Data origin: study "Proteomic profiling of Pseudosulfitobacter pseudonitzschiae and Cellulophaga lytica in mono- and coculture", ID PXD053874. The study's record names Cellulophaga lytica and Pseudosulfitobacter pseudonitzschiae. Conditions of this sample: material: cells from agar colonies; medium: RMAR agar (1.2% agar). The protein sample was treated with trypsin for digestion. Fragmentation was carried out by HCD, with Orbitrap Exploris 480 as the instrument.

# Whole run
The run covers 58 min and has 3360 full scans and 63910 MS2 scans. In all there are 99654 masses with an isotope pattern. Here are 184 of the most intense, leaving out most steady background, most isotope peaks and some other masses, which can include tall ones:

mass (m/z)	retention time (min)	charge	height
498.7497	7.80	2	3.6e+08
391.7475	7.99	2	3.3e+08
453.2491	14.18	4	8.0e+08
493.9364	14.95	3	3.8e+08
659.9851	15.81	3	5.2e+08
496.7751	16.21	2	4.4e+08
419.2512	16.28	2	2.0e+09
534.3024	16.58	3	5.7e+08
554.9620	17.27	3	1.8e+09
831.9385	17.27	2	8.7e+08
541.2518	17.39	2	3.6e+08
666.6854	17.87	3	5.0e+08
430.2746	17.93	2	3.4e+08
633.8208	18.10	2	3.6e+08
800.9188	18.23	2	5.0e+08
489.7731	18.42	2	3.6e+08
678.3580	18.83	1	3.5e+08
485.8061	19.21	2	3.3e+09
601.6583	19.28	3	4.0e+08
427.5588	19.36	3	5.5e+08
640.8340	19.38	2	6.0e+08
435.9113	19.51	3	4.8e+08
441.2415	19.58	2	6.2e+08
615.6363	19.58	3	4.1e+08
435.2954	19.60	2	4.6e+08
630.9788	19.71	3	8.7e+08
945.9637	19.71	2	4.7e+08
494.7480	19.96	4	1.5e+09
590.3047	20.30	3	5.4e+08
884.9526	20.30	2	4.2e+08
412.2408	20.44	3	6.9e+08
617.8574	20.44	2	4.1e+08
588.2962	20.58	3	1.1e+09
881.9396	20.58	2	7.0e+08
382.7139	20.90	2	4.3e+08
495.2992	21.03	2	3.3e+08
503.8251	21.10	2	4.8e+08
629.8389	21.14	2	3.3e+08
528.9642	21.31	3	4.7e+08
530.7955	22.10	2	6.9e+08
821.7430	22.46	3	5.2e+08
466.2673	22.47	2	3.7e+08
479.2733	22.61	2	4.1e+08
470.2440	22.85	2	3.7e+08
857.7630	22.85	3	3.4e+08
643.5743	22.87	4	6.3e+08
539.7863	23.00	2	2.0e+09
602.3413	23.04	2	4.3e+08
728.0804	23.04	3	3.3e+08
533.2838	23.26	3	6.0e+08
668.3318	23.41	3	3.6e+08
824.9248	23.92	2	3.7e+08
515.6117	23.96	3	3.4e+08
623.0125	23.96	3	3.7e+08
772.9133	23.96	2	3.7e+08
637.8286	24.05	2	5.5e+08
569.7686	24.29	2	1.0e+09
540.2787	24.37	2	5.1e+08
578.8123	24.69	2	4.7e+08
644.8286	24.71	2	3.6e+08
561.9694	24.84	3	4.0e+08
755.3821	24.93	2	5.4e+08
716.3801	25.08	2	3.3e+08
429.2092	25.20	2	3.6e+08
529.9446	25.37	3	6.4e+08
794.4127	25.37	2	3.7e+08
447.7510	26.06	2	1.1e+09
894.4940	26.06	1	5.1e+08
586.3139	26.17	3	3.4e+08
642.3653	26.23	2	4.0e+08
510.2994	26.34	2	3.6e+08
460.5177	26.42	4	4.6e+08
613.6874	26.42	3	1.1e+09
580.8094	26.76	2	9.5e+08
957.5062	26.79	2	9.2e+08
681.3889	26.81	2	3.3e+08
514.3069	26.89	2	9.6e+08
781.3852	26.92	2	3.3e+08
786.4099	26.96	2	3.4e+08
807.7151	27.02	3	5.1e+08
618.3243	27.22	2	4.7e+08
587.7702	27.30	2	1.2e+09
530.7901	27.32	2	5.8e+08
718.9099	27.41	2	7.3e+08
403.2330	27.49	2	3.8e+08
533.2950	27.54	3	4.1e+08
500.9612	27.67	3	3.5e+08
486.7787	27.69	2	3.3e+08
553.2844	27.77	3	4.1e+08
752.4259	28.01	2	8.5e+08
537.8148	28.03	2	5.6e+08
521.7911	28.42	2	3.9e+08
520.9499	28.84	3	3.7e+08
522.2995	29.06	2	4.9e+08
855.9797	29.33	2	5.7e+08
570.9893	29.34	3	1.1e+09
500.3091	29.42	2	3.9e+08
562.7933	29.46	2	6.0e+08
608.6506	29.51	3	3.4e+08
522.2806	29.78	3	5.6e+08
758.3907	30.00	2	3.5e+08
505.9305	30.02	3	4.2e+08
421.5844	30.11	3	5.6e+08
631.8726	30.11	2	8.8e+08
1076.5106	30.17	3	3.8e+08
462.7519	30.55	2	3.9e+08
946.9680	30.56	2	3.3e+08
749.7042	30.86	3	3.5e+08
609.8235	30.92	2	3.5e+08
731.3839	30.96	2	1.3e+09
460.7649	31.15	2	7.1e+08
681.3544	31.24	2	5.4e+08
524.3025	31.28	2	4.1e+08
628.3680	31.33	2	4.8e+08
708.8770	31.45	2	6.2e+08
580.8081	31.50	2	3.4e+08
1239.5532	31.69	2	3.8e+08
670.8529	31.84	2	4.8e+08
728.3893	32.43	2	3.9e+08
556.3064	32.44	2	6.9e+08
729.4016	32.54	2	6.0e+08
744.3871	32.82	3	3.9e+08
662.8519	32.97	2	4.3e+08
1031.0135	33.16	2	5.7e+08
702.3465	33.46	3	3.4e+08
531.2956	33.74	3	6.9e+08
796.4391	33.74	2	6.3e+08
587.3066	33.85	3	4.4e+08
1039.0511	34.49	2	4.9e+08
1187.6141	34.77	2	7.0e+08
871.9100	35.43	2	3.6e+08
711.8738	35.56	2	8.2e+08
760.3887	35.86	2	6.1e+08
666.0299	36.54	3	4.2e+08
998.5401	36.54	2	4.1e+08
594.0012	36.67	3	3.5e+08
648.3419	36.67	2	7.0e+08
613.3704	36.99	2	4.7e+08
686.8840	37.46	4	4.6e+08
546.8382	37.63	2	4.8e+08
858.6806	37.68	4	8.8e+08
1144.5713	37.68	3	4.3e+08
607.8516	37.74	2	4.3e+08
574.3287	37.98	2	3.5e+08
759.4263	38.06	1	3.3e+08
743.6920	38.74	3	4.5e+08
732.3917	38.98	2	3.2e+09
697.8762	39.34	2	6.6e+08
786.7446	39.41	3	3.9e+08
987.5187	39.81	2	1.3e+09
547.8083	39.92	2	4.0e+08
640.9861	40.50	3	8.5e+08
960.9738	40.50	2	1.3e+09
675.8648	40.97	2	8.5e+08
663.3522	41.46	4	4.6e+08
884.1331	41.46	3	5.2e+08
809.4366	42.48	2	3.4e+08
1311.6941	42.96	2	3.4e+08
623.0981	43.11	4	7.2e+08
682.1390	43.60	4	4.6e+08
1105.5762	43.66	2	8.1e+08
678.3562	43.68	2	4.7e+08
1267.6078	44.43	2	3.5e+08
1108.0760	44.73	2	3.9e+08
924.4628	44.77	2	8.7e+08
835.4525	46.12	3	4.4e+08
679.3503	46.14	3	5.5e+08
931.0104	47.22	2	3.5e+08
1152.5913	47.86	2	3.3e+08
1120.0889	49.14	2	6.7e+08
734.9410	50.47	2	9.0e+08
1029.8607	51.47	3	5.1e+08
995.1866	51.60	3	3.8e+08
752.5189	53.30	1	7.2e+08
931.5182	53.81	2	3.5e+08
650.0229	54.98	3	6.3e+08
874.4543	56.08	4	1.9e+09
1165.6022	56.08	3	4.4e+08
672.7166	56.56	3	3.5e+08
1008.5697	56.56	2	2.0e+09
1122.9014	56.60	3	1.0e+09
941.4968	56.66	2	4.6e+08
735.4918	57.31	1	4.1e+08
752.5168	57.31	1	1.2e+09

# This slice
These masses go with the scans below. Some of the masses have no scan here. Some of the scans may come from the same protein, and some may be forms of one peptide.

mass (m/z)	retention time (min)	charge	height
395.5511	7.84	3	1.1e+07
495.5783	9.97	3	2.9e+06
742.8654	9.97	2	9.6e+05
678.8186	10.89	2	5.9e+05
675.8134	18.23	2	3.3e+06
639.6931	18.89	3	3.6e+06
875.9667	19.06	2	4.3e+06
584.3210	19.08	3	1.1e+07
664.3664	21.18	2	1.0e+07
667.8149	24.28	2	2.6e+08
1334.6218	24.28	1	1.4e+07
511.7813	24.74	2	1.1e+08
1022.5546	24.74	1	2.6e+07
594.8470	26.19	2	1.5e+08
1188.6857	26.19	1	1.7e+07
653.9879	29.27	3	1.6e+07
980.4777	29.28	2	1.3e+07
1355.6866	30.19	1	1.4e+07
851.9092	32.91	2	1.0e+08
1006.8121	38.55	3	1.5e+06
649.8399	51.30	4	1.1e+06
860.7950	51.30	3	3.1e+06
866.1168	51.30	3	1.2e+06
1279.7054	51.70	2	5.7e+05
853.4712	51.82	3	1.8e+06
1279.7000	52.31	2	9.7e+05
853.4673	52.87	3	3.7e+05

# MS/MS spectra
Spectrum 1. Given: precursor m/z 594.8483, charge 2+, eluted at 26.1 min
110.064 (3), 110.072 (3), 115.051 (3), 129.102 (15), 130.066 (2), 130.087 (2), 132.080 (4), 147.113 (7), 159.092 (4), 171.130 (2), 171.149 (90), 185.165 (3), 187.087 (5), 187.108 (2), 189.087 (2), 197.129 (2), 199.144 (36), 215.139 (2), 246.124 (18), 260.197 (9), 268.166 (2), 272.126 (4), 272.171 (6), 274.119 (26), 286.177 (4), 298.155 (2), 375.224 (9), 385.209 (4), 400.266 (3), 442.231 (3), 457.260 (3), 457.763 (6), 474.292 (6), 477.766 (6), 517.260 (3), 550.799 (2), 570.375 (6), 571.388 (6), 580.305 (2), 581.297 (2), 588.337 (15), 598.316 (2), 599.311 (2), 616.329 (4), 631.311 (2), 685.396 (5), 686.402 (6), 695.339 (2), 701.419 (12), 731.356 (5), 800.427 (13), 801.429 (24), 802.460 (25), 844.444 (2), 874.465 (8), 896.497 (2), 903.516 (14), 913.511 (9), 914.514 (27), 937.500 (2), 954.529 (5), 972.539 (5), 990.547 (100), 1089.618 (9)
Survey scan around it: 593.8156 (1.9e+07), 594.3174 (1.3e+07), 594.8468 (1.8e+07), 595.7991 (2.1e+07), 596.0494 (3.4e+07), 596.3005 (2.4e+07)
Annotation: 147.113 y1, 260.197 y2, 375.224 y3, 474.292 y4, 588.337 y5, 701.419 y6, 802.460 y7, 903.516 y8, 990.547 y9, 1089.618 y10, 199.144 b2, 286.177 b3, 129.102 y1-H2O, 130.087 y1-NH3, 972.539 y9-H2O, 268.166 b3-H2O, 171.149 a2, 187.108 int VS, 189.087 int ST, 197.129 int TL-H2O, 215.139 int TL, 442.231 int LNVD
Putative peptide: VVSTTLNVDLK
ID confidence: 99%
Alternative assignments: -
Apparently also in the isolation window: SWIDDGLKPR [z=2] - 272.171 y2, 274.119 b2, 400.266 y3, 570.375 y5, 685.396 y6, 800.427 y7, 913.511 y8

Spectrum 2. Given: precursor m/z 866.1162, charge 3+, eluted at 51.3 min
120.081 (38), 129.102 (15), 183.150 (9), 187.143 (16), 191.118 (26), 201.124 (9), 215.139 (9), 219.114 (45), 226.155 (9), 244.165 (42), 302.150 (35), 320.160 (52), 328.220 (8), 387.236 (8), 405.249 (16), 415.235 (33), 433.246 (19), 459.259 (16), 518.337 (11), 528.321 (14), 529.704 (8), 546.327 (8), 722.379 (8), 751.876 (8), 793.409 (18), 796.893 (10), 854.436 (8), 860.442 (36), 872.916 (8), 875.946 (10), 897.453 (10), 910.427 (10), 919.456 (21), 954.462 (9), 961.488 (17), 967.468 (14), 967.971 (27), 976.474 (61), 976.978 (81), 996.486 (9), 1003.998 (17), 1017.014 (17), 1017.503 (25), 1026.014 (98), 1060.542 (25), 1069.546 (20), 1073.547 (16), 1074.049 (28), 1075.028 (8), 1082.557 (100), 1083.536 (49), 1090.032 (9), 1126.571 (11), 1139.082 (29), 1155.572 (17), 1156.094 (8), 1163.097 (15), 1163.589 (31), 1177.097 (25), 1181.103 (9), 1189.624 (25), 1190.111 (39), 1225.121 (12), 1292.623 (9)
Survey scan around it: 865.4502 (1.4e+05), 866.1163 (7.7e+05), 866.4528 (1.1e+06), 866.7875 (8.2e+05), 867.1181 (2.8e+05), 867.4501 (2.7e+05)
Annotation: 244.165 y2, 459.259 y4, 875.946 y17^2, 919.456 y18^2, 976.474 y19^2, 1026.014 y20^2, 1082.557 y21^2, 1139.082 y22^2, 1189.624 y23^2, 1225.121 y24^2, 219.114 b2, 320.160 b3, 433.246 b4, 546.327 b5, 129.102 y1-H2O, 226.155 y2-H2O, 967.468 y19-H2O^2, 967.971 y19-NH3^2, 1017.014 y20-H2O^2, 1017.503 y20-NH3^2, 1073.547 y21-H2O^2, 1074.049 y21-NH3^2, 1181.103 y23-NH3^2, 302.150 b3-H2O, 415.235 b4-H2O, 528.321 b5-H2O, 191.118 a2, 405.249 a4, 518.337 a5, 860.442 parent-NH3^3, 187.143 int TI-CO, 201.124 int SL, 215.139 int TI, 120.081 immonium F, 976.978 y19^2 iso1
Putative peptide: FATILVNSSLANAIVANIATDNTPK and a calcium ion in place of two protons (+37.947 Da), position not fixed by the fragments
ID confidence: 40%
Alternative assignments: none of these [60%]

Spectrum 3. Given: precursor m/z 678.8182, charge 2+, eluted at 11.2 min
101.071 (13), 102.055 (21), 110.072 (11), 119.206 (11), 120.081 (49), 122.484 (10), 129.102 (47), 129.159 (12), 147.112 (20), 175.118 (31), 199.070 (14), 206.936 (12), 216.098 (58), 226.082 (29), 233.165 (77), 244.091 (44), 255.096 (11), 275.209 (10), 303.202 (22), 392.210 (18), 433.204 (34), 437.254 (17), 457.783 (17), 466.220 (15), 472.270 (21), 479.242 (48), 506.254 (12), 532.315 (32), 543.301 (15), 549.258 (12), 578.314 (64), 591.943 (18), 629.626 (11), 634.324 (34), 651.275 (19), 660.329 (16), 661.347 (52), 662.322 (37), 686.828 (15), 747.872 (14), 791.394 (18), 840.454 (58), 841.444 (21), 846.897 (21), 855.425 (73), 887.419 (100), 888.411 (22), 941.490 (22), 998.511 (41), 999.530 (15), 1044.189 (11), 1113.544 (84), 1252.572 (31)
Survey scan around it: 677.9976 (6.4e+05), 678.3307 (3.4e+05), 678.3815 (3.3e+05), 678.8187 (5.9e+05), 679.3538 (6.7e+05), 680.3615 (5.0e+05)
Annotation: 147.112 y1, 392.210 y4, 479.242 y5, 578.314 y6, 840.454 y8, 941.490 y9, 998.511 y10, 1113.544 y11, 244.091 b2, 129.102 y1-H2O, 226.082 b2-H2O, 216.098 a2, 102.055 immonium E
Putative peptide: NEDGTYVVSGSTK
ID confidence: 99%
Alternative assignments: -

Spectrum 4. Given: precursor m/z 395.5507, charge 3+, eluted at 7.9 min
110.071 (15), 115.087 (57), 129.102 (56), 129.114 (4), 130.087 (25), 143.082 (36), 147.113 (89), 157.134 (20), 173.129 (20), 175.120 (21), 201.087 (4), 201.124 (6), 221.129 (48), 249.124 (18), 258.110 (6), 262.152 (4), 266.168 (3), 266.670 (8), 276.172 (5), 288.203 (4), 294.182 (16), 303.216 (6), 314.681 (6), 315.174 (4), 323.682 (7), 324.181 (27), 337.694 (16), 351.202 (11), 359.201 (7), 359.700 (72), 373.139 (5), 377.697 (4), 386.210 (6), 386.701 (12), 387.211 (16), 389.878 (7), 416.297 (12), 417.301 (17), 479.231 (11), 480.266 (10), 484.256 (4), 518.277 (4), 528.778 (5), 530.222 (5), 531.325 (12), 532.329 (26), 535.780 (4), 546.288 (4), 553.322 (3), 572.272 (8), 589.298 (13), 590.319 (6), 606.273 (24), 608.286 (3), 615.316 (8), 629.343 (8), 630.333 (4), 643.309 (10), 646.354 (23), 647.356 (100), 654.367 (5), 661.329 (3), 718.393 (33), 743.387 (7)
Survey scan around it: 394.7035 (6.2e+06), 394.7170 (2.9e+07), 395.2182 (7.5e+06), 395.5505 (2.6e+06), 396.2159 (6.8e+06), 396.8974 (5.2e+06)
Annotation: none
Putative peptide: unknown

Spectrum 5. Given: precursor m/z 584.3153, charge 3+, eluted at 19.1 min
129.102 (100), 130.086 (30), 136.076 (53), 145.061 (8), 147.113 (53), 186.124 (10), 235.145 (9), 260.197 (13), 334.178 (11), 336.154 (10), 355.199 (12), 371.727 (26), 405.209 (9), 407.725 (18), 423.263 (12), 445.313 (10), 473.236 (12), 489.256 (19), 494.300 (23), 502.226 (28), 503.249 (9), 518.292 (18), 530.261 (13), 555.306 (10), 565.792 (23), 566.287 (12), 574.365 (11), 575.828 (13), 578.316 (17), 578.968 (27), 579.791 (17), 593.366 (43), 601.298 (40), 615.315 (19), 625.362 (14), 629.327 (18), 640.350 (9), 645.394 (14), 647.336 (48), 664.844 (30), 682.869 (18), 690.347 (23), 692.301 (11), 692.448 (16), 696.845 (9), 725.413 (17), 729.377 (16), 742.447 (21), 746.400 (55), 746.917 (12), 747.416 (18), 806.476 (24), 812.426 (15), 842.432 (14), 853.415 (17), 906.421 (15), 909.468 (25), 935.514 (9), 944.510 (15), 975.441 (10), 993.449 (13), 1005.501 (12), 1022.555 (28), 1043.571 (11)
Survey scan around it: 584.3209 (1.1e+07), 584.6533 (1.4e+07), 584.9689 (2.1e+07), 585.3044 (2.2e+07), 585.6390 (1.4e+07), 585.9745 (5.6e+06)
Annotation: 147.113 y1, 260.197 y2, 423.263 y3, 494.300 y4, 593.366 y5, 806.476 y7, 935.514 y8, 1022.555 y9, 575.828 y10^2, 625.362 y11^2, 682.869 y12^2, 746.917 y13^2, 555.306 y15^3, 145.061 b2, 502.226 b5, 601.298 b6, 473.236 b9^2, 530.261 b10^2, 579.791 b11^2, 629.327 b12^2, 664.844 b13^2, 129.102 y1-H2O, 130.086 y1-NH3, 578.316 parent-H2O^3, 334.178 int VAY, 136.076 immonium Y, 747.416 y13^2 iso1
Putative peptide: SGNKDVKSENVVAYIK
ID confidence: 99%
Alternative assignments: -

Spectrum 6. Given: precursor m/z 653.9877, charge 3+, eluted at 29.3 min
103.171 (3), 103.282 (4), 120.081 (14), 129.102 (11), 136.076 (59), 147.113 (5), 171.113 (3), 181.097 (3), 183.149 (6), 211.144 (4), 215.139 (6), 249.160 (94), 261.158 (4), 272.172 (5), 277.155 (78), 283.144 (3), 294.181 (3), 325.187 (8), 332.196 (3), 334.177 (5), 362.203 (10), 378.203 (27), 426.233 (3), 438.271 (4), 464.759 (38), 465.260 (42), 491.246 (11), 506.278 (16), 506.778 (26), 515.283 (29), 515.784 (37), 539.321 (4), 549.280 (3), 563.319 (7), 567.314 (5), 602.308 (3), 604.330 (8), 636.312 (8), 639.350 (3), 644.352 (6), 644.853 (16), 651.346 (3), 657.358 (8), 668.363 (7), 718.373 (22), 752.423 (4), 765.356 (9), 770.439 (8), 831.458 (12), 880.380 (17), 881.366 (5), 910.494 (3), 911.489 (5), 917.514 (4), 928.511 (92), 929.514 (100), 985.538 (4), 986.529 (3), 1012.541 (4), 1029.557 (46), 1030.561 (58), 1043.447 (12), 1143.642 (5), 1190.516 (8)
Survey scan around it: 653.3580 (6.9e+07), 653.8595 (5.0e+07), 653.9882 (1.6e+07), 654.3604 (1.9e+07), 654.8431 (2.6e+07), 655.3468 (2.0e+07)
Annotation: 272.172 y2, 549.280 y4, 636.312 y5, 765.356 y6, 880.380 y7, 1043.447 y8, 1190.516 y9, 657.358 b7, 770.439 b8, 917.514 b9, 639.350 b7-H2O, 120.081 immonium F, 136.076 immonium Y
Putative peptide: EKGATGIIFYDESNYPR
ID confidence: 99%
Alternative assignments: -
Apparently also in the isolation window: YLTPLNIETNK [z=2] - 147.113 y1, 261.158 y2, 277.155 b2, 362.203 y3, 378.203 b3, 491.246 y4, 604.330 y5, 718.373 y6, 831.458 y7, 928.511 y8, 1029.557 y9

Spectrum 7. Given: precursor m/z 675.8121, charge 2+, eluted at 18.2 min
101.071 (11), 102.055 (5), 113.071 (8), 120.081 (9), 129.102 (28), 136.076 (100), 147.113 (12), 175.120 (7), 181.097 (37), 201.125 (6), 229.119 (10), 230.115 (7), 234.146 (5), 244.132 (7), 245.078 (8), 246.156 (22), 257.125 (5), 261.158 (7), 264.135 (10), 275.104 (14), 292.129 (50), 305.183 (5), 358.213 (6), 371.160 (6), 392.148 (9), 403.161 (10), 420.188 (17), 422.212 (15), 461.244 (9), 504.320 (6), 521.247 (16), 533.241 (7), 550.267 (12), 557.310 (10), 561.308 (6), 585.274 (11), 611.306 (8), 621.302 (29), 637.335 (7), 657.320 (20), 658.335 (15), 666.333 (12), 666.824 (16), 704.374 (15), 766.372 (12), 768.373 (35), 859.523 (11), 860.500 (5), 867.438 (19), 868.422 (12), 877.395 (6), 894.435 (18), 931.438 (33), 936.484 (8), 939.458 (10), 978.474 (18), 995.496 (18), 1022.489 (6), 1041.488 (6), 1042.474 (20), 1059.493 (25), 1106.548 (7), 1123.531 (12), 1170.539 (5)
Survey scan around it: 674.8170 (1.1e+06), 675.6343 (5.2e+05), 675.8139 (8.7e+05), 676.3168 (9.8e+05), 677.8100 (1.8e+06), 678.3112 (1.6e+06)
Annotation: 147.113 y1, 422.212 y3, 550.267 y4, 621.302 y5, 768.373 y6, 931.438 y7, 1059.493 y8, 292.129 b2, 420.188 b3, 129.102 y1-H2O, 533.241 y4-NH3, 704.374 y6-CH4SO, 867.438 y7-CH4SO, 995.496 y8-CH4SO, 1042.474 y8-NH3, 275.104 b2-NH3, 403.161 b3-NH3, 264.135 a2, 257.125 int QQ, 101.071 immonium Q, 120.081 immonium F, 136.076 immonium Y
Putative peptide: YQQYFAQM[+15.9949]QK
ID confidence: 99%
Alternative assignments: -

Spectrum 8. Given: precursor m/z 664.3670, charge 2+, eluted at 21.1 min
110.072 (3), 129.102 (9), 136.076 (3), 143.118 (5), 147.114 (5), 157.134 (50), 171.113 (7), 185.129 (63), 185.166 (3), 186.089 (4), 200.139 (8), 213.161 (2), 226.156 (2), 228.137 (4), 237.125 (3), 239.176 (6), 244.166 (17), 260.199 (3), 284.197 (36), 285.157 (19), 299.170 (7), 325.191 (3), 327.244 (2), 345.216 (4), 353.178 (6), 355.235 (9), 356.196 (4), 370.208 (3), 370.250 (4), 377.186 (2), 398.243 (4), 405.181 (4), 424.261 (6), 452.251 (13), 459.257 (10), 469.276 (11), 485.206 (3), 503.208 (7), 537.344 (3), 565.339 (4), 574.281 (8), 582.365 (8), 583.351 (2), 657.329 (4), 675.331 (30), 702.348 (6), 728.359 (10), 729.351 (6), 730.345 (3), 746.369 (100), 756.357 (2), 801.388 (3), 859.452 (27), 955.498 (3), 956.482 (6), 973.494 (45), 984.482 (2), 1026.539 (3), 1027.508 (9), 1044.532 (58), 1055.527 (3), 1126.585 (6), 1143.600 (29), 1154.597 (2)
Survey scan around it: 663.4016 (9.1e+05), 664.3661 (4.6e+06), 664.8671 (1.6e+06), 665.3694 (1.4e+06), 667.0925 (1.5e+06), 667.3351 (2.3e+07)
Annotation: 147.114 y1, 244.166 y2, 345.216 y3, 459.257 y4, 574.281 y5, 675.331 y6, 746.369 y7, 859.452 y8, 973.494 y9, 1044.532 y10, 1143.600 y11, 185.129 b2, 284.197 b3, 355.235 b4, 469.276 b5, 582.365 b6, 129.102 y1-H2O, 226.156 y2-H2O, 728.359 y7-H2O, 1027.508 y10-NH3, 452.251 b5-NH3, 565.339 b6-NH3, 157.134 a2, 143.118 int VA-CO, 171.113 int VA, 185.166 int IV-CO, 186.089 int AN, 213.161 int IV, 285.157 int VAN, 299.170 int ANI, 370.208 int ANIA, 398.243 int IVAN
Putative peptide: AIVANIATDNTPK
ID confidence: 99%
Alternative assignments: -

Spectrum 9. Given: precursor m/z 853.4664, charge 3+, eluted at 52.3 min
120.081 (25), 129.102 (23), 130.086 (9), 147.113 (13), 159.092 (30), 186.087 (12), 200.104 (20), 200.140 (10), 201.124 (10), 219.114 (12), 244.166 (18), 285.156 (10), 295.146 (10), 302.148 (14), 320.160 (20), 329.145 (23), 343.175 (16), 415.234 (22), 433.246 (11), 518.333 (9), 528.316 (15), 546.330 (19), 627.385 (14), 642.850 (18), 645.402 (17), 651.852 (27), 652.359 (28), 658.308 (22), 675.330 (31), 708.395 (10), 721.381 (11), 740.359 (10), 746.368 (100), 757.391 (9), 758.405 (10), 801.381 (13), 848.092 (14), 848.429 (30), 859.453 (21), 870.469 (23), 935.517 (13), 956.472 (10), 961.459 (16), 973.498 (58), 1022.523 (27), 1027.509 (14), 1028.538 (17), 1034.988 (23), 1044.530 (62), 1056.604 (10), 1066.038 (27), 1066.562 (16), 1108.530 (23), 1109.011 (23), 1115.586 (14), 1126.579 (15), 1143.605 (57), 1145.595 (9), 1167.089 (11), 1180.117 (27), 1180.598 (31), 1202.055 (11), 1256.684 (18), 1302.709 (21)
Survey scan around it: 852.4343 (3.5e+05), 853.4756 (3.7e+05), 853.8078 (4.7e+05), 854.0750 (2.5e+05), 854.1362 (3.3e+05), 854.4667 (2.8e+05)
Compared with scan 8, the neutral mass is about 1230.66 Da heavier. The peaks in common include scan 8's y1, y2, y6, y7, y8, y9, y10 and y11.
Annotation: 147.113 y1, 244.166 y2, 675.330 y6, 746.368 y7, 859.453 y8, 973.498 y9, 1044.530 y10, 1143.605 y11, 1256.684 y12, 721.381 y14^2, 219.114 b2, 320.160 b3, 433.246 b4, 546.330 b5, 645.402 b6, 1302.709 b13, 129.102 y1-H2O, 130.086 y1-NH3, 658.308 y6-NH3, 956.472 y9-NH3, 1027.509 y10-NH3, 1126.579 y11-NH3, 302.148 b3-H2O, 415.234 b4-H2O, 528.316 b5-H2O, 627.385 b6-H2O, 518.333 a5, 186.087 int AN, 201.124 int SL, 285.156 int VAN, 120.081 immonium F
Putative peptide: FATILVNSSLANAIVANIATDNTPK
ID confidence: 99%
Alternative assignments: -

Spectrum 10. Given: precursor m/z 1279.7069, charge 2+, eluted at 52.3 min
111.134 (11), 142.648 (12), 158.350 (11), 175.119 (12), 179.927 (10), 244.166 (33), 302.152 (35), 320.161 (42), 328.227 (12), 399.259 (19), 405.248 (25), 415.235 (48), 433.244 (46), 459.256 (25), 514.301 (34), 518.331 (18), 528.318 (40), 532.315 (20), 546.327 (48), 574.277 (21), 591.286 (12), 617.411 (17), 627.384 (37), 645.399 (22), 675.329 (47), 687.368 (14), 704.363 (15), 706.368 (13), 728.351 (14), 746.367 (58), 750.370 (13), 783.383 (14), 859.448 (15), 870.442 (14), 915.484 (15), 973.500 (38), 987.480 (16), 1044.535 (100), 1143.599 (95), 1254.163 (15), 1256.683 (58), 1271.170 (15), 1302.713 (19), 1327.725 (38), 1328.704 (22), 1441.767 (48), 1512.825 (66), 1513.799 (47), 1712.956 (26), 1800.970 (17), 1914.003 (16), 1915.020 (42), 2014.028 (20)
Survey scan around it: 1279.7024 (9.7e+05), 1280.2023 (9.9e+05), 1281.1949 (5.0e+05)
The same neutral mass as scan 9, in a different charge state and at about the same time. Shared peaks include that scan's y2, y6, y7, y8, y9, y10, y11 and y12.
Annotation: 244.166 y2, 459.256 y4, 574.277 y5, 675.329 y6, 746.367 y7, 859.448 y8, 973.500 y9, 1044.535 y10, 1143.599 y11, 1256.683 y12, 1327.725 y13, 1441.767 y14, 1512.825 y15, 1914.003 y19, 320.161 b3, 433.244 b4, 546.327 b5, 645.399 b6, 1302.713 b13, 728.351 y7-H2O, 302.152 b3-H2O, 415.235 b4-H2O, 528.318 b5-H2O, 627.384 b6-H2O, 915.484 b9-H2O, 405.248 a4, 518.331 a5, 1271.170 parent-NH3^2, 399.259 int ATIL
Putative peptide: FATILVNSSLANAIVANIATDNTPK
ID confidence: 90%
Alternative assignments: -

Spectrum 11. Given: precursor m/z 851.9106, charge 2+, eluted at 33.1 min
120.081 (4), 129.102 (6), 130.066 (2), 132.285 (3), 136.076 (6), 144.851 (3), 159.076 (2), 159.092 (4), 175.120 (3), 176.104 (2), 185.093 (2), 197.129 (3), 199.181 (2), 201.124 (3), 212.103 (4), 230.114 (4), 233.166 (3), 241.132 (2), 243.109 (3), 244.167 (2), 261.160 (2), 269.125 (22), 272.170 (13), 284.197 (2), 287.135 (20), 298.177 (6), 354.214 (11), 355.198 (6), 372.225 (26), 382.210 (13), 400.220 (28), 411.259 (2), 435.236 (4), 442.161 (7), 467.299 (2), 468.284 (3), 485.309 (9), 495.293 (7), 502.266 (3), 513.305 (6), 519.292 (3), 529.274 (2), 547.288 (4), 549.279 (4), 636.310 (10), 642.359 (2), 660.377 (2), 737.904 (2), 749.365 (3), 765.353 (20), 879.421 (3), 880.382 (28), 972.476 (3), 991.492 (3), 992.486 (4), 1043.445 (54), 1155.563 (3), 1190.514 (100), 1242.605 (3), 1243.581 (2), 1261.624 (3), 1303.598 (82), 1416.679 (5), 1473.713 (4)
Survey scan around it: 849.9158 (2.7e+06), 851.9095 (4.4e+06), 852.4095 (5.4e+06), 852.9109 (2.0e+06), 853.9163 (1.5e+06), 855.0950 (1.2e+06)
Against scan 6, the neutral mass is about 257.13 Da lighter. Recurring here: that scan's y2, y4, y5, y6, y7, y8 and y9. Shifted by that mass: scan 6's b7 to 400.220 (b5 here), b8 to 513.305 (b6 here), b9 to 660.377 (b7 here).
Annotation: 175.120 y1, 272.170 y2, 435.236 y3, 549.279 y4, 636.310 y5, 765.353 y6, 880.382 y7, 1043.445 y8, 1190.514 y9, 1303.598 y10, 1416.679 y11, 1473.713 y12, 230.114 b3, 287.135 b4, 400.220 b5, 513.305 b6, 660.377 b7, 212.103 b3-H2O, 269.125 b4-H2O, 382.210 b5-H2O, 495.293 b6-H2O, 642.359 b7-H2O, 372.225 a5, 485.309 a6, 159.076 int TG, 233.166 int IF-CO, 261.160 int IF, 284.197 int GII, 120.081 immonium F, 136.076 immonium Y
Putative peptide: GATGIIFYDESNYPR
ID confidence: 99%
Alternative assignments: -

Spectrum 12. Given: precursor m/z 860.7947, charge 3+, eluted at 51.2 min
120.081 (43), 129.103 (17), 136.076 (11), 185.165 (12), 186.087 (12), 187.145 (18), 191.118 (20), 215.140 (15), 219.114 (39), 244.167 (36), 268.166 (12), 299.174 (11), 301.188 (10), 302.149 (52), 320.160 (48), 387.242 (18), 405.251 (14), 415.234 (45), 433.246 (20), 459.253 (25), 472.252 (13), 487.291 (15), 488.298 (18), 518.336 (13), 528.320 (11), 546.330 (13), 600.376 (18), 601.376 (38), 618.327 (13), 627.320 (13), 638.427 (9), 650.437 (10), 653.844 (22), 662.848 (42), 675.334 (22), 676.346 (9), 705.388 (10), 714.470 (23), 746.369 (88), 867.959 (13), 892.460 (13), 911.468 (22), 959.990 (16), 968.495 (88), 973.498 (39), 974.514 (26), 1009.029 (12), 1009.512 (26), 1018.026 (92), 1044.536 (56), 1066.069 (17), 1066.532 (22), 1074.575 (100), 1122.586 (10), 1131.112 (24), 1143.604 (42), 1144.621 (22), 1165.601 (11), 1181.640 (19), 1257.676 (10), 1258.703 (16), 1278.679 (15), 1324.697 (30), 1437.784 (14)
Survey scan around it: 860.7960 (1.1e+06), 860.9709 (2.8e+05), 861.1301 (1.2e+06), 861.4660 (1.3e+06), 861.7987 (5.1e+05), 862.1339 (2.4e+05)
Annotation: none
Putative peptide: unknown

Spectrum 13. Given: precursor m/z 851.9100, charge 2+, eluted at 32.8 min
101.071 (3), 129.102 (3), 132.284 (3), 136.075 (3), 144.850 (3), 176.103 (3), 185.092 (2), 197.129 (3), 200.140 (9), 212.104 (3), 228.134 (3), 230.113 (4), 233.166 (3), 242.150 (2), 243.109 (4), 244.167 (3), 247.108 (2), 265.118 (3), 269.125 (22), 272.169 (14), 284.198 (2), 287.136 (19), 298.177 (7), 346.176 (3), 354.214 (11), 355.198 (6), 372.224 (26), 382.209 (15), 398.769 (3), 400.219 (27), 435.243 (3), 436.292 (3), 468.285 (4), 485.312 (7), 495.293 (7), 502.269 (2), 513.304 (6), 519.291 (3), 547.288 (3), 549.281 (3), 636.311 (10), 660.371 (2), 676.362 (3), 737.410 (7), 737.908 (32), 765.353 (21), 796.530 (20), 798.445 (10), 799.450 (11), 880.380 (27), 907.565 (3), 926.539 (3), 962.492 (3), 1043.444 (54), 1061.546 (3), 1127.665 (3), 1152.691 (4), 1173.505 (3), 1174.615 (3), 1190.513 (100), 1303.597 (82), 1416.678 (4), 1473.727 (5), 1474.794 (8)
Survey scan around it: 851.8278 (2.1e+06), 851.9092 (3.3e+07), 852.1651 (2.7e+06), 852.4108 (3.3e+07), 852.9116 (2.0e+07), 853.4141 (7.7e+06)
Same precursor as scan 11 and at about the same time. Shared peaks include that scan's y4, y5, y6, y7, y8, y9, y10 and y11.
Annotation: 272.169 y2, 549.281 y4, 636.311 y5, 765.353 y6, 880.380 y7, 1043.444 y8, 1190.513 y9, 1303.597 y10, 1416.678 y11, 230.113 b3, 287.136 b4, 400.219 b5, 513.304 b6, 660.371 b7, 212.104 b3-H2O, 269.125 b4-H2O, 382.209 b5-H2O, 495.293 b6-H2O, 101.071 a2, 372.224 a5, 485.312 a6, 284.198 int GII, 136.075 immonium Y
Putative peptide: GATGIIFYDESNYPR
ID confidence: 99%
Alternative assignments: -

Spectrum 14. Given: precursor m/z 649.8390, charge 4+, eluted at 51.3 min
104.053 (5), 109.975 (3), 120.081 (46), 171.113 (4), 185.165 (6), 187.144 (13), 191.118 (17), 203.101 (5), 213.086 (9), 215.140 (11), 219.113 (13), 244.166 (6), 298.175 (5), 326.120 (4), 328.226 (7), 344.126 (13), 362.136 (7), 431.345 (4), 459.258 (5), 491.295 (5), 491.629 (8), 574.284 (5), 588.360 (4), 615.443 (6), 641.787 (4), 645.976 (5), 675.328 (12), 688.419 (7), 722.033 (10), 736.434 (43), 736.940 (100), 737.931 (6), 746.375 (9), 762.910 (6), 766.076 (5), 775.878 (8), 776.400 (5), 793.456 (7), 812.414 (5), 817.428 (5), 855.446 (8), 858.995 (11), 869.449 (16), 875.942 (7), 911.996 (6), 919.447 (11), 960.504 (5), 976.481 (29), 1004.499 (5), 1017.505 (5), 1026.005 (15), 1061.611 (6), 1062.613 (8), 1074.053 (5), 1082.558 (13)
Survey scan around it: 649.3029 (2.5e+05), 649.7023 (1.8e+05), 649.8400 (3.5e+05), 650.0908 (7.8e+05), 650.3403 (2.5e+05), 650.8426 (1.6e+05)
Annotation: none
Putative peptide: unassigned

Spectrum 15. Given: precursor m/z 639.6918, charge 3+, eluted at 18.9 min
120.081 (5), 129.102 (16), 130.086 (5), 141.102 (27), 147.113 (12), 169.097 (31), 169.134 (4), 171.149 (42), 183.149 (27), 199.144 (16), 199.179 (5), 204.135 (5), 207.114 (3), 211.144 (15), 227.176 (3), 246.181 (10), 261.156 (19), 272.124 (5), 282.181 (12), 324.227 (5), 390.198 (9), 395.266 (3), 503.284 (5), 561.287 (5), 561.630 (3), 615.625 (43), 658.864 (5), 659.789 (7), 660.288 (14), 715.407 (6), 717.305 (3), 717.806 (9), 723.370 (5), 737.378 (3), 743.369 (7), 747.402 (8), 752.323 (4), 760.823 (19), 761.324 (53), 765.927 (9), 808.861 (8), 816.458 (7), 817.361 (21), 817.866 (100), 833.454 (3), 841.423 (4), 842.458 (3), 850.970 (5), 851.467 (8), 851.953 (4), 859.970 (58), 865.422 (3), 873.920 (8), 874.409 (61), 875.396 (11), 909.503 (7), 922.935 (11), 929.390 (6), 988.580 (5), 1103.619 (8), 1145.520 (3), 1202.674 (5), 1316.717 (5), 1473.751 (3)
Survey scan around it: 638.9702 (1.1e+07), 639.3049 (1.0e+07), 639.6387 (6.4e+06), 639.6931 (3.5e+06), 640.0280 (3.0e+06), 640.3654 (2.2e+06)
Compared with scan 1, the neutral mass is about 728.37 Da heavier. Shared peaks include scan 1's b2 and y1. Moved by the same mass: that scan's y2 to 988.580 (y9 here), y4 to 1202.674 (y11 here), y5 to 1316.717 (y12 here).
Annotation: 147.113 y1, 246.181 y2, 747.402 y7, 988.580 y9, 1202.674 y11, 1316.717 y12, 658.864 y12^2, 765.927 y14^2, 816.458 y15^2, 859.970 y16^2, 909.503 y17^2, 199.144 b2, 129.102 y1-H2O, 130.086 y1-NH3, 850.970 y16-H2O^2, 171.149 a2, 851.467 y16-H2O^2 iso1
Putative peptide: VVSTTLNVDLKSGNKDVK
ID confidence: 90%
Alternative assignments: -

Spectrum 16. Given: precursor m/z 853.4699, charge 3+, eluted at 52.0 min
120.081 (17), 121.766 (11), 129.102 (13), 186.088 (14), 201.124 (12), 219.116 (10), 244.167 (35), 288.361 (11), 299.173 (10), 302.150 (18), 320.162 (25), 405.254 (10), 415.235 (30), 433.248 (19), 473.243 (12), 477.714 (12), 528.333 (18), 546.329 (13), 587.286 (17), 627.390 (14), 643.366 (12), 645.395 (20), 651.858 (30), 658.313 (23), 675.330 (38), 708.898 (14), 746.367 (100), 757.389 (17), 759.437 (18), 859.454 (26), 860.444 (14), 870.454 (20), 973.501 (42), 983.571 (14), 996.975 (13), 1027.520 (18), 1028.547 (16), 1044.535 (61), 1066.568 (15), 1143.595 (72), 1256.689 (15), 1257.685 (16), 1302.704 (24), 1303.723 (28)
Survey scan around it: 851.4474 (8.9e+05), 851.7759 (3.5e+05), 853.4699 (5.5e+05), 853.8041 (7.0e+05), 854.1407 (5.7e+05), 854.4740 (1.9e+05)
The same precursor as scan 9 and at about the same time. Shared peaks include scan 9's y2, y6, y7, y8, y9, y10, y11 and y12.
Annotation: 244.167 y2, 675.330 y6, 746.367 y7, 859.454 y8, 973.501 y9, 1044.535 y10, 1143.595 y11, 1256.689 y12, 219.116 b2, 320.162 b3, 433.248 b4, 546.329 b5, 645.395 b6, 759.437 b7, 1302.704 b13, 129.102 y1-H2O, 658.313 y6-NH3, 1027.520 y10-NH3, 302.150 b3-H2O, 415.235 b4-H2O, 627.390 b6-H2O, 405.254 a4, 186.088 int AN, 201.124 int SL, 299.173 int LAN, 120.081 immonium F, 1257.685 y12 iso1
Putative peptide: FATILVNSSLANAIVANIATDNTPK
ID confidence: 99%
Alternative assignments: -

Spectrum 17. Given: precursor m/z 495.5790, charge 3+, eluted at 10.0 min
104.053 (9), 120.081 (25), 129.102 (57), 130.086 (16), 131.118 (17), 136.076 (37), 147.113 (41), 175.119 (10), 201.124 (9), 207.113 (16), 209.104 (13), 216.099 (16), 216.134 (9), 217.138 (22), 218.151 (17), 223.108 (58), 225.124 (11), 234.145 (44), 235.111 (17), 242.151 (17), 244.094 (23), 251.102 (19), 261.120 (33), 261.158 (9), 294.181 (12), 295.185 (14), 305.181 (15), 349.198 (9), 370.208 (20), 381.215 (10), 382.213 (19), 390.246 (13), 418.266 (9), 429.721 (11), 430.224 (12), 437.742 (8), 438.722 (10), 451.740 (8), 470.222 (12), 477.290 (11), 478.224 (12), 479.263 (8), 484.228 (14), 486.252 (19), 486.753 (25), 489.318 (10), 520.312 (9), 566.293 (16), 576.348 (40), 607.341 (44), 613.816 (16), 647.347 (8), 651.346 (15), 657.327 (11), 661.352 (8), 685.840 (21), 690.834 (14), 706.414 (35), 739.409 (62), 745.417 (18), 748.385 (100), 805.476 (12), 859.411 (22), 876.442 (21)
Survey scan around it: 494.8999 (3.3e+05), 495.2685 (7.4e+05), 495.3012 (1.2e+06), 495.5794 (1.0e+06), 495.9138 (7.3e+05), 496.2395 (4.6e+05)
Compared with scan 3, this peptide measures about 128.09 Da heavier. Shared peaks include scan 3's b2 and y1. Moved by the same mass: that scan's y4 to 520.312 (y5 here), y5 to 607.341 (y6 here), y6 to 706.414 (y7 here).
Annotation: 147.113 y1, 520.312 y5, 607.341 y6, 706.414 y7, 805.476 y8, 685.840 y13^2, 244.094 b2, 129.102 y1-H2O, 130.086 y1-NH3, 216.099 a2, 136.076 immonium Y
Putative peptide: NEDGTYVVSGSTKK
ID confidence: 99%
Alternative assignments: -
Apparently also in the isolation window: SYYSVSKR [z=2] - 175.119 y1, 251.102 b2, 390.246 y3, 489.318 y4, 576.348 y5, 739.409 y6

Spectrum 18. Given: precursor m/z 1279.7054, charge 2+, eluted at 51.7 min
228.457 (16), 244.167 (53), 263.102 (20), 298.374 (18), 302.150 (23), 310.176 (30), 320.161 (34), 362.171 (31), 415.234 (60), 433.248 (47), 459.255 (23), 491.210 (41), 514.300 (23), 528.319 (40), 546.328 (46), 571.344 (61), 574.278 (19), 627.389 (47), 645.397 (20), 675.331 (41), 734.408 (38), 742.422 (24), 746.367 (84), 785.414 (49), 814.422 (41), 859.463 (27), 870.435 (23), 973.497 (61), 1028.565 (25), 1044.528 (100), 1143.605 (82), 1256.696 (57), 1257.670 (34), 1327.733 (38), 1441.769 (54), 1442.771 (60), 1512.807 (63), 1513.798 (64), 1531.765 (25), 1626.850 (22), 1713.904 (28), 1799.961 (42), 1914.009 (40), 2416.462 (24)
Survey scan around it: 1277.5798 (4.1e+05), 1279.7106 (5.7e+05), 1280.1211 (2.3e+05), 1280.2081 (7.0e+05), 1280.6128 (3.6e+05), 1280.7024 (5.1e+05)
Same precursor as scan 10. The peaks in common include that scan's y9, y10, y11, y12, y13, y14, y15 and y19.
Annotation: 244.167 y2, 459.255 y4, 574.278 y5, 675.331 y6, 746.367 y7, 859.463 y8, 973.497 y9, 1044.528 y10, 1143.605 y11, 1256.696 y12, 1327.733 y13, 1441.769 y14, 1512.807 y15, 1799.961 y18, 1914.009 y19, 320.161 b3, 433.248 b4, 546.328 b5, 645.397 b6, 302.150 b3-H2O, 415.234 b4-H2O, 528.319 b5-H2O, 627.389 b6-H2O, 742.422 b7-NH3, 1028.565 b10-H2O, 1442.771 y14 iso1, 1513.798 y15 iso1
Putative peptide: FATILVNSSLANAIVANIATDNTPK
ID confidence: 90%
Alternative assignments: -

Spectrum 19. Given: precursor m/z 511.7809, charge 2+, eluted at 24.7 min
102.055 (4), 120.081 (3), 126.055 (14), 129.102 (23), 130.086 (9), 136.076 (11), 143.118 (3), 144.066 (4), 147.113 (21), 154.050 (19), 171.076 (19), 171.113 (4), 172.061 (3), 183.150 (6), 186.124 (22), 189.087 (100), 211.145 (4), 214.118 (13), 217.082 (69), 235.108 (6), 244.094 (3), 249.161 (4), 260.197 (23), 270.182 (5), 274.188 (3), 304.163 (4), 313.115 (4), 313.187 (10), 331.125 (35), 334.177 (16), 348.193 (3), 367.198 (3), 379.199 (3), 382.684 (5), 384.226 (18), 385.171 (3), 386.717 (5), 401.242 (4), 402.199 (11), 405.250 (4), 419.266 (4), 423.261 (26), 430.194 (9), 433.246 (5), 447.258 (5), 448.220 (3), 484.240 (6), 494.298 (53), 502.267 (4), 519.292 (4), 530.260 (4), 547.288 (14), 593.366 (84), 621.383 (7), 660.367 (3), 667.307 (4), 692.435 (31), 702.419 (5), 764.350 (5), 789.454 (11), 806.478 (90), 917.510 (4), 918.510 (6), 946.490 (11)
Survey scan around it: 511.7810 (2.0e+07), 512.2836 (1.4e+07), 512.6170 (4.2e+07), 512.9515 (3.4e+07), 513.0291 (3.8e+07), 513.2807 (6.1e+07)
Against scan 5, the neutral mass is about 728.38 Da lighter. Shared peaks include scan 5's y1, y2, y3, y4, y5 and y7.
Annotation: 147.113 y1, 260.197 y2, 423.261 y3, 494.298 y4, 593.366 y5, 692.435 y6, 806.478 y7, 217.082 b2, 331.125 b3, 430.194 b4, 129.102 y1-H2O, 130.086 y1-NH3, 405.250 y3-H2O, 789.454 y7-NH3, 917.510 y8-H2O, 313.115 b3-H2O, 189.087 a2, 402.199 a4, 143.118 int VA-CO, 171.113 int VA, 186.124 int NV-CO, 214.118 int NV, 235.108 int AY, 244.094 int EN, 270.182 int VVA, 313.187 int NVV, 334.177 int VAY, 348.193 int AYI, 384.226 int NVVA, 433.246 int VVAY, 447.258 int VAYI, 102.055 immonium E, 136.076 immonium Y
Putative peptide: SENVVAYIK
ID confidence: 99%
Alternative assignments: -

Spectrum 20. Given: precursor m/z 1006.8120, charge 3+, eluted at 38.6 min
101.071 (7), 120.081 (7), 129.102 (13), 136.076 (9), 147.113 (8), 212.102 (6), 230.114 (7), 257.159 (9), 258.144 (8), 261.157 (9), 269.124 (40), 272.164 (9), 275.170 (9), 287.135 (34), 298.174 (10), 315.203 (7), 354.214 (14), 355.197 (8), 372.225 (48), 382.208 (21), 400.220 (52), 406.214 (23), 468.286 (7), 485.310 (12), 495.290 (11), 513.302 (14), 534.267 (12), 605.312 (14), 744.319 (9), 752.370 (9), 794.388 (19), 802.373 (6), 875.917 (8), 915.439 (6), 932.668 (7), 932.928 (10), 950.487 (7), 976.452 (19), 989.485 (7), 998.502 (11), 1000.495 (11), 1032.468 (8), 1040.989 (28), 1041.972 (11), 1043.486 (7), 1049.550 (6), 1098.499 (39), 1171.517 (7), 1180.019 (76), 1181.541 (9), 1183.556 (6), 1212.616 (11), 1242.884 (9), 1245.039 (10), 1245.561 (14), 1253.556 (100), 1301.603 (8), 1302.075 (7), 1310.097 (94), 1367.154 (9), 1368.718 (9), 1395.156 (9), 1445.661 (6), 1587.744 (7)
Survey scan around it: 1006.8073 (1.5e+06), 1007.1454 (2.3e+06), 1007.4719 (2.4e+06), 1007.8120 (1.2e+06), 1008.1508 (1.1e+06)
Compared with scan 11, the neutral mass is about 1315.61 Da heavier. Shared peaks include that scan's b3, b4, b5 and b6. Shifted by that mass: scan 11's y2 to 1587.744 (y12 here).
Annotation: 147.113 y1, 275.170 y2, 406.214 y3, 534.267 y4, 605.312 y5, 752.370 y6, 915.439 y7, 1043.486 y8, 1587.744 y12, 794.388 y12^2, 875.917 y13^2, 932.928 y14^2, 976.452 y15^2, 1040.989 y16^2, 1098.499 y17^2, 1180.019 y18^2, 1253.556 y19^2, 1310.097 y20^2, 1395.156 y22^2, 1445.661 y23^2, 230.114 b3, 287.135 b4, 400.220 b5, 513.302 b6, 129.102 y1-H2O, 257.159 y2-H2O, 258.144 y2-NH3, 1032.468 y16-NH3^2, 1171.517 y18-NH3^2, 1245.039 y19-NH3^2, 1301.603 y20-NH3^2, 212.102 b3-H2O, 269.124 b4-H2O, 382.208 b5-H2O, 495.290 b6-H2O, 101.071 a2, 372.225 a5, 485.310 a6, 261.157 int IF, 120.081 immonium F, 136.076 immonium Y
Putative peptide: GATGIIFYDESNYPRYQQYFAQMQK
ID confidence: 99%
Alternative assignments: -

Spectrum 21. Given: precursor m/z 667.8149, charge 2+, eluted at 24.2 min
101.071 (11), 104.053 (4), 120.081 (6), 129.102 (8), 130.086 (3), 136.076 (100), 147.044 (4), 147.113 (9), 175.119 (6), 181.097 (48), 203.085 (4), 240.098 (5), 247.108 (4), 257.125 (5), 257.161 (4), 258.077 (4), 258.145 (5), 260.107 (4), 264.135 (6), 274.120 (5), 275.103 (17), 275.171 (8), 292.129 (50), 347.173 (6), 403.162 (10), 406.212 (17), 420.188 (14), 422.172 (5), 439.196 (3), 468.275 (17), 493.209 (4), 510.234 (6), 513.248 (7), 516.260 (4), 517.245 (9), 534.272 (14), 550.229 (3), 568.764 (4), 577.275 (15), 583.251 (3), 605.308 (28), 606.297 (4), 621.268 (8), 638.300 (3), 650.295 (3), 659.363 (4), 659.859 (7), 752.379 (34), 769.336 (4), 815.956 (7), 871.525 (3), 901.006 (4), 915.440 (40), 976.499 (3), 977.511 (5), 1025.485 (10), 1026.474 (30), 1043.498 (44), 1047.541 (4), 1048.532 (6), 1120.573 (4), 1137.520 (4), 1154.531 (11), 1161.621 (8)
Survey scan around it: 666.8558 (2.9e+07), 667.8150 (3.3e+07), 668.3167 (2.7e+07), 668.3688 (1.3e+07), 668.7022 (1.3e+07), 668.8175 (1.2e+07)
Against scan 7, this peptide measures about 15.99 Da lighter. Recurring here: that scan's b2, b3 and y1. Moved by the same mass: that scan's y3 to 406.212, y4 to 534.272, y5 to 605.308, y6 to 752.379, y7 to 915.440.
Annotation: 147.113 y1, 275.171 y2, 406.212 y3, 534.272 y4, 605.308 y5, 752.379 y6, 915.440 y7, 1043.498 y8, 292.129 b2, 420.188 b3, 583.251 b4, 129.102 y1-H2O, 130.086 y1-NH3, 257.161 y2-H2O, 258.145 y2-NH3, 516.260 y4-H2O, 517.245 y4-NH3, 1026.474 y8-NH3, 1154.531 y9-NH3, 274.120 b2-H2O, 275.103 b2-NH3, 403.162 b3-NH3, 264.135 a2, 257.125 int QQ, 260.107 int QM, 347.173 int FAQ, 439.196 int QYF, 510.234 int QYFA, 101.071 immonium Q, 104.053 immonium M, 120.081 immonium F, 136.076 immonium Y
Putative peptide: YQQYFAQMQK
ID confidence: 99%
Alternative assignments: -

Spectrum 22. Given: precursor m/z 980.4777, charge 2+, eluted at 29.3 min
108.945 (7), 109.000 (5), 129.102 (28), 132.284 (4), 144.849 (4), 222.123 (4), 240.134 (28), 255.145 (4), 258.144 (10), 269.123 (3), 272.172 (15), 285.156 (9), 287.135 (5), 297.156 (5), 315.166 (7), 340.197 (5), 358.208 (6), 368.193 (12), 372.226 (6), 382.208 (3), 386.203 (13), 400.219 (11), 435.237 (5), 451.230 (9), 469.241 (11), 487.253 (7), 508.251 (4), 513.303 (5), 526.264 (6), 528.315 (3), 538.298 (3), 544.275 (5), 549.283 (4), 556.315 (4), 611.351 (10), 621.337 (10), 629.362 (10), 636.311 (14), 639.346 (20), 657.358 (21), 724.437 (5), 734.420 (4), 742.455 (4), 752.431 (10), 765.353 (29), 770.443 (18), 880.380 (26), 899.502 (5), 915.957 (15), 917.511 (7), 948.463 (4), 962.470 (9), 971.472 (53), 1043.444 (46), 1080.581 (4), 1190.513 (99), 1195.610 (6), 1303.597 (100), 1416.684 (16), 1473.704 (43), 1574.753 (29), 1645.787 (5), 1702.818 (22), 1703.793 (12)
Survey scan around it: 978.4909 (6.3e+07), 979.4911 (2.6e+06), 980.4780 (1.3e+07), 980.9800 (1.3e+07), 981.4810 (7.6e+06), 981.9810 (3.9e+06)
Same neutral mass as scan 6, at another charge and at about the same time. Shared peaks include scan 6's b9, y2, y4, y5, y6, y7, y8 and y9.
Annotation: 272.172 y2, 435.237 y3, 549.283 y4, 636.311 y5, 765.353 y6, 880.380 y7, 1043.444 y8, 1190.513 y9, 1303.597 y10, 1416.684 y11, 1473.704 y12, 1574.753 y13, 1645.787 y14, 1702.818 y15, 915.957 y16^2, 258.144 b2, 315.166 b3, 386.203 b4, 487.253 b5, 544.275 b6, 657.358 b7, 770.443 b8, 917.511 b9, 1080.581 b10, 1195.610 b11, 255.145 y2-NH3, 240.134 b2-H2O, 297.156 b3-H2O, 368.193 b4-H2O, 469.241 b5-H2O, 526.264 b6-H2O, 639.346 b7-H2O, 752.431 b8-H2O, 899.502 b9-H2O, 358.208 a4, 629.362 a7, 971.472 parent-H2O^2, 287.135 int GATG
Putative peptide: EKGATGIIFYDESNYPR
ID confidence: 99%
Alternative assignments: -

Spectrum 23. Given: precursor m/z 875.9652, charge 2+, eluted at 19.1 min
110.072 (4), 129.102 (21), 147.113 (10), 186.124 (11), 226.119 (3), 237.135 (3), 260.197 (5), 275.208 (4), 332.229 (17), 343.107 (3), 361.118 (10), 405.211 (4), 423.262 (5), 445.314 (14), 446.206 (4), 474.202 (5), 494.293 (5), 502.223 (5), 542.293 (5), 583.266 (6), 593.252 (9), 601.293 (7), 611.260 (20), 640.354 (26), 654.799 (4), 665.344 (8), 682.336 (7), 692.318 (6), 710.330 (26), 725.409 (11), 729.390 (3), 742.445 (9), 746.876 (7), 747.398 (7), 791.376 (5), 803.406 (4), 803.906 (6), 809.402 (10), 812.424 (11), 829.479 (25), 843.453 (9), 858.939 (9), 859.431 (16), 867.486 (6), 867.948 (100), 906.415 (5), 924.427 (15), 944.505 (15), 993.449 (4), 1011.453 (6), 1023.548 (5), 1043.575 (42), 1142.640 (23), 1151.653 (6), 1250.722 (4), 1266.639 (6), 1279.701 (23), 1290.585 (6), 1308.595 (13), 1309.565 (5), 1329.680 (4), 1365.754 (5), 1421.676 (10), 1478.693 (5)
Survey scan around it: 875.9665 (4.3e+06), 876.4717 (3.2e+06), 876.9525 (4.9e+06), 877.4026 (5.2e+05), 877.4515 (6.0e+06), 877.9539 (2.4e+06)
The same neutral mass as scan 5, at another charge and at about the same time. Recurring here: scan 5's b5, b6, y1, y2, y3 and y4.
Annotation: 147.113 y1, 260.197 y2, 423.262 y3, 494.293 y4, 502.223 b5, 601.293 b6, 729.390 b7, 129.102 y1-H2O
Putative peptide: SGNKDVKSENVVAYIK
ID confidence: 90%
Alternative assignments: -

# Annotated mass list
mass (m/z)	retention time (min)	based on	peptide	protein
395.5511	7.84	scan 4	no label	-
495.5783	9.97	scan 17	NEDGTYVVSGSTKK	Peptidase M28 (F0RE03)
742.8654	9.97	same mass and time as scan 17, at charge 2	NEDGTYVVSGSTKK	Peptidase M28 (F0RE03)
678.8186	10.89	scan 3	NEDGTYVVSGSTK	Peptidase M28 (F0RE03)
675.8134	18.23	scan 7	YQQYFAQM[+15.9949]QK	Peptidase M28 (F0RE03)
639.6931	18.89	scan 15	VVSTTLNVDLKSGNKDVK	Peptidase M28 (F0RE03)
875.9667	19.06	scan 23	SGNKDVKSENVVAYIK	Peptidase M28 (F0RE03)
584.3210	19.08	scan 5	SGNKDVKSENVVAYIK	Peptidase M28 (F0RE03)
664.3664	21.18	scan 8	AIVANIATDNTPK	Peptidase M28 (F0RE03)
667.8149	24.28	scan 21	YQQYFAQMQK	Peptidase M28 (F0RE03)
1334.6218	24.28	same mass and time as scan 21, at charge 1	YQQYFAQMQK	Peptidase M28 (F0RE03)
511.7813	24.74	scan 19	SENVVAYIK	Peptidase M28 (F0RE03)
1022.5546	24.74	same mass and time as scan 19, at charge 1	SENVVAYIK	Peptidase M28 (F0RE03)
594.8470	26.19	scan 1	VVSTTLNVDLK	Peptidase M28 (F0RE03)
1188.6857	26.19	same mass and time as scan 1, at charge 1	VVSTTLNVDLK	Peptidase M28 (F0RE03)
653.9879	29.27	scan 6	EKGATGIIFYDESNYPR	Peptidase M28 (F0RE03)
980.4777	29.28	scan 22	EKGATGIIFYDESNYPR	Peptidase M28 (F0RE03)
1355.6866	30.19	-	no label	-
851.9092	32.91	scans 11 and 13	GATGIIFYDESNYPR	Peptidase M28 (F0RE03)
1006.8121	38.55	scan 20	GATGIIFYDESNYPRYQQYFAQMQK	Peptidase M28 (F0RE03)
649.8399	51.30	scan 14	no label	-
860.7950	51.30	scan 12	no label	-
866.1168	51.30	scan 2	FATILVNSSLANAIVANIATDNTPK + a calcium ion in place of two protons (+37.947 Da) (site open) (only a guess)	Peptidase M28 (F0RE03), if the peptide is right
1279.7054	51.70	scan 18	FATILVNSSLANAIVANIATDNTPK	Peptidase M28 (F0RE03)
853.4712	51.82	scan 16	FATILVNSSLANAIVANIATDNTPK	Peptidase M28 (F0RE03)
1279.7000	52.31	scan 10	FATILVNSSLANAIVANIATDNTPK	Peptidase M28 (F0RE03)
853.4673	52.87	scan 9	FATILVNSSLANAIVANIATDNTPK	Peptidase M28 (F0RE03)

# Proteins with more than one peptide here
- Scans 1, 3, 5, 6, 7, 8, 9, 10, 11, 13, 15, 16, 17, 18, 19, 20, 21, 22 and 23: 12 peptides of Peptidase M28 (Celly_3141, F0RE03). These scans cover residues 170-183, 202-228 and 244-295 of its 520 residues. Scan 2 may belong here too.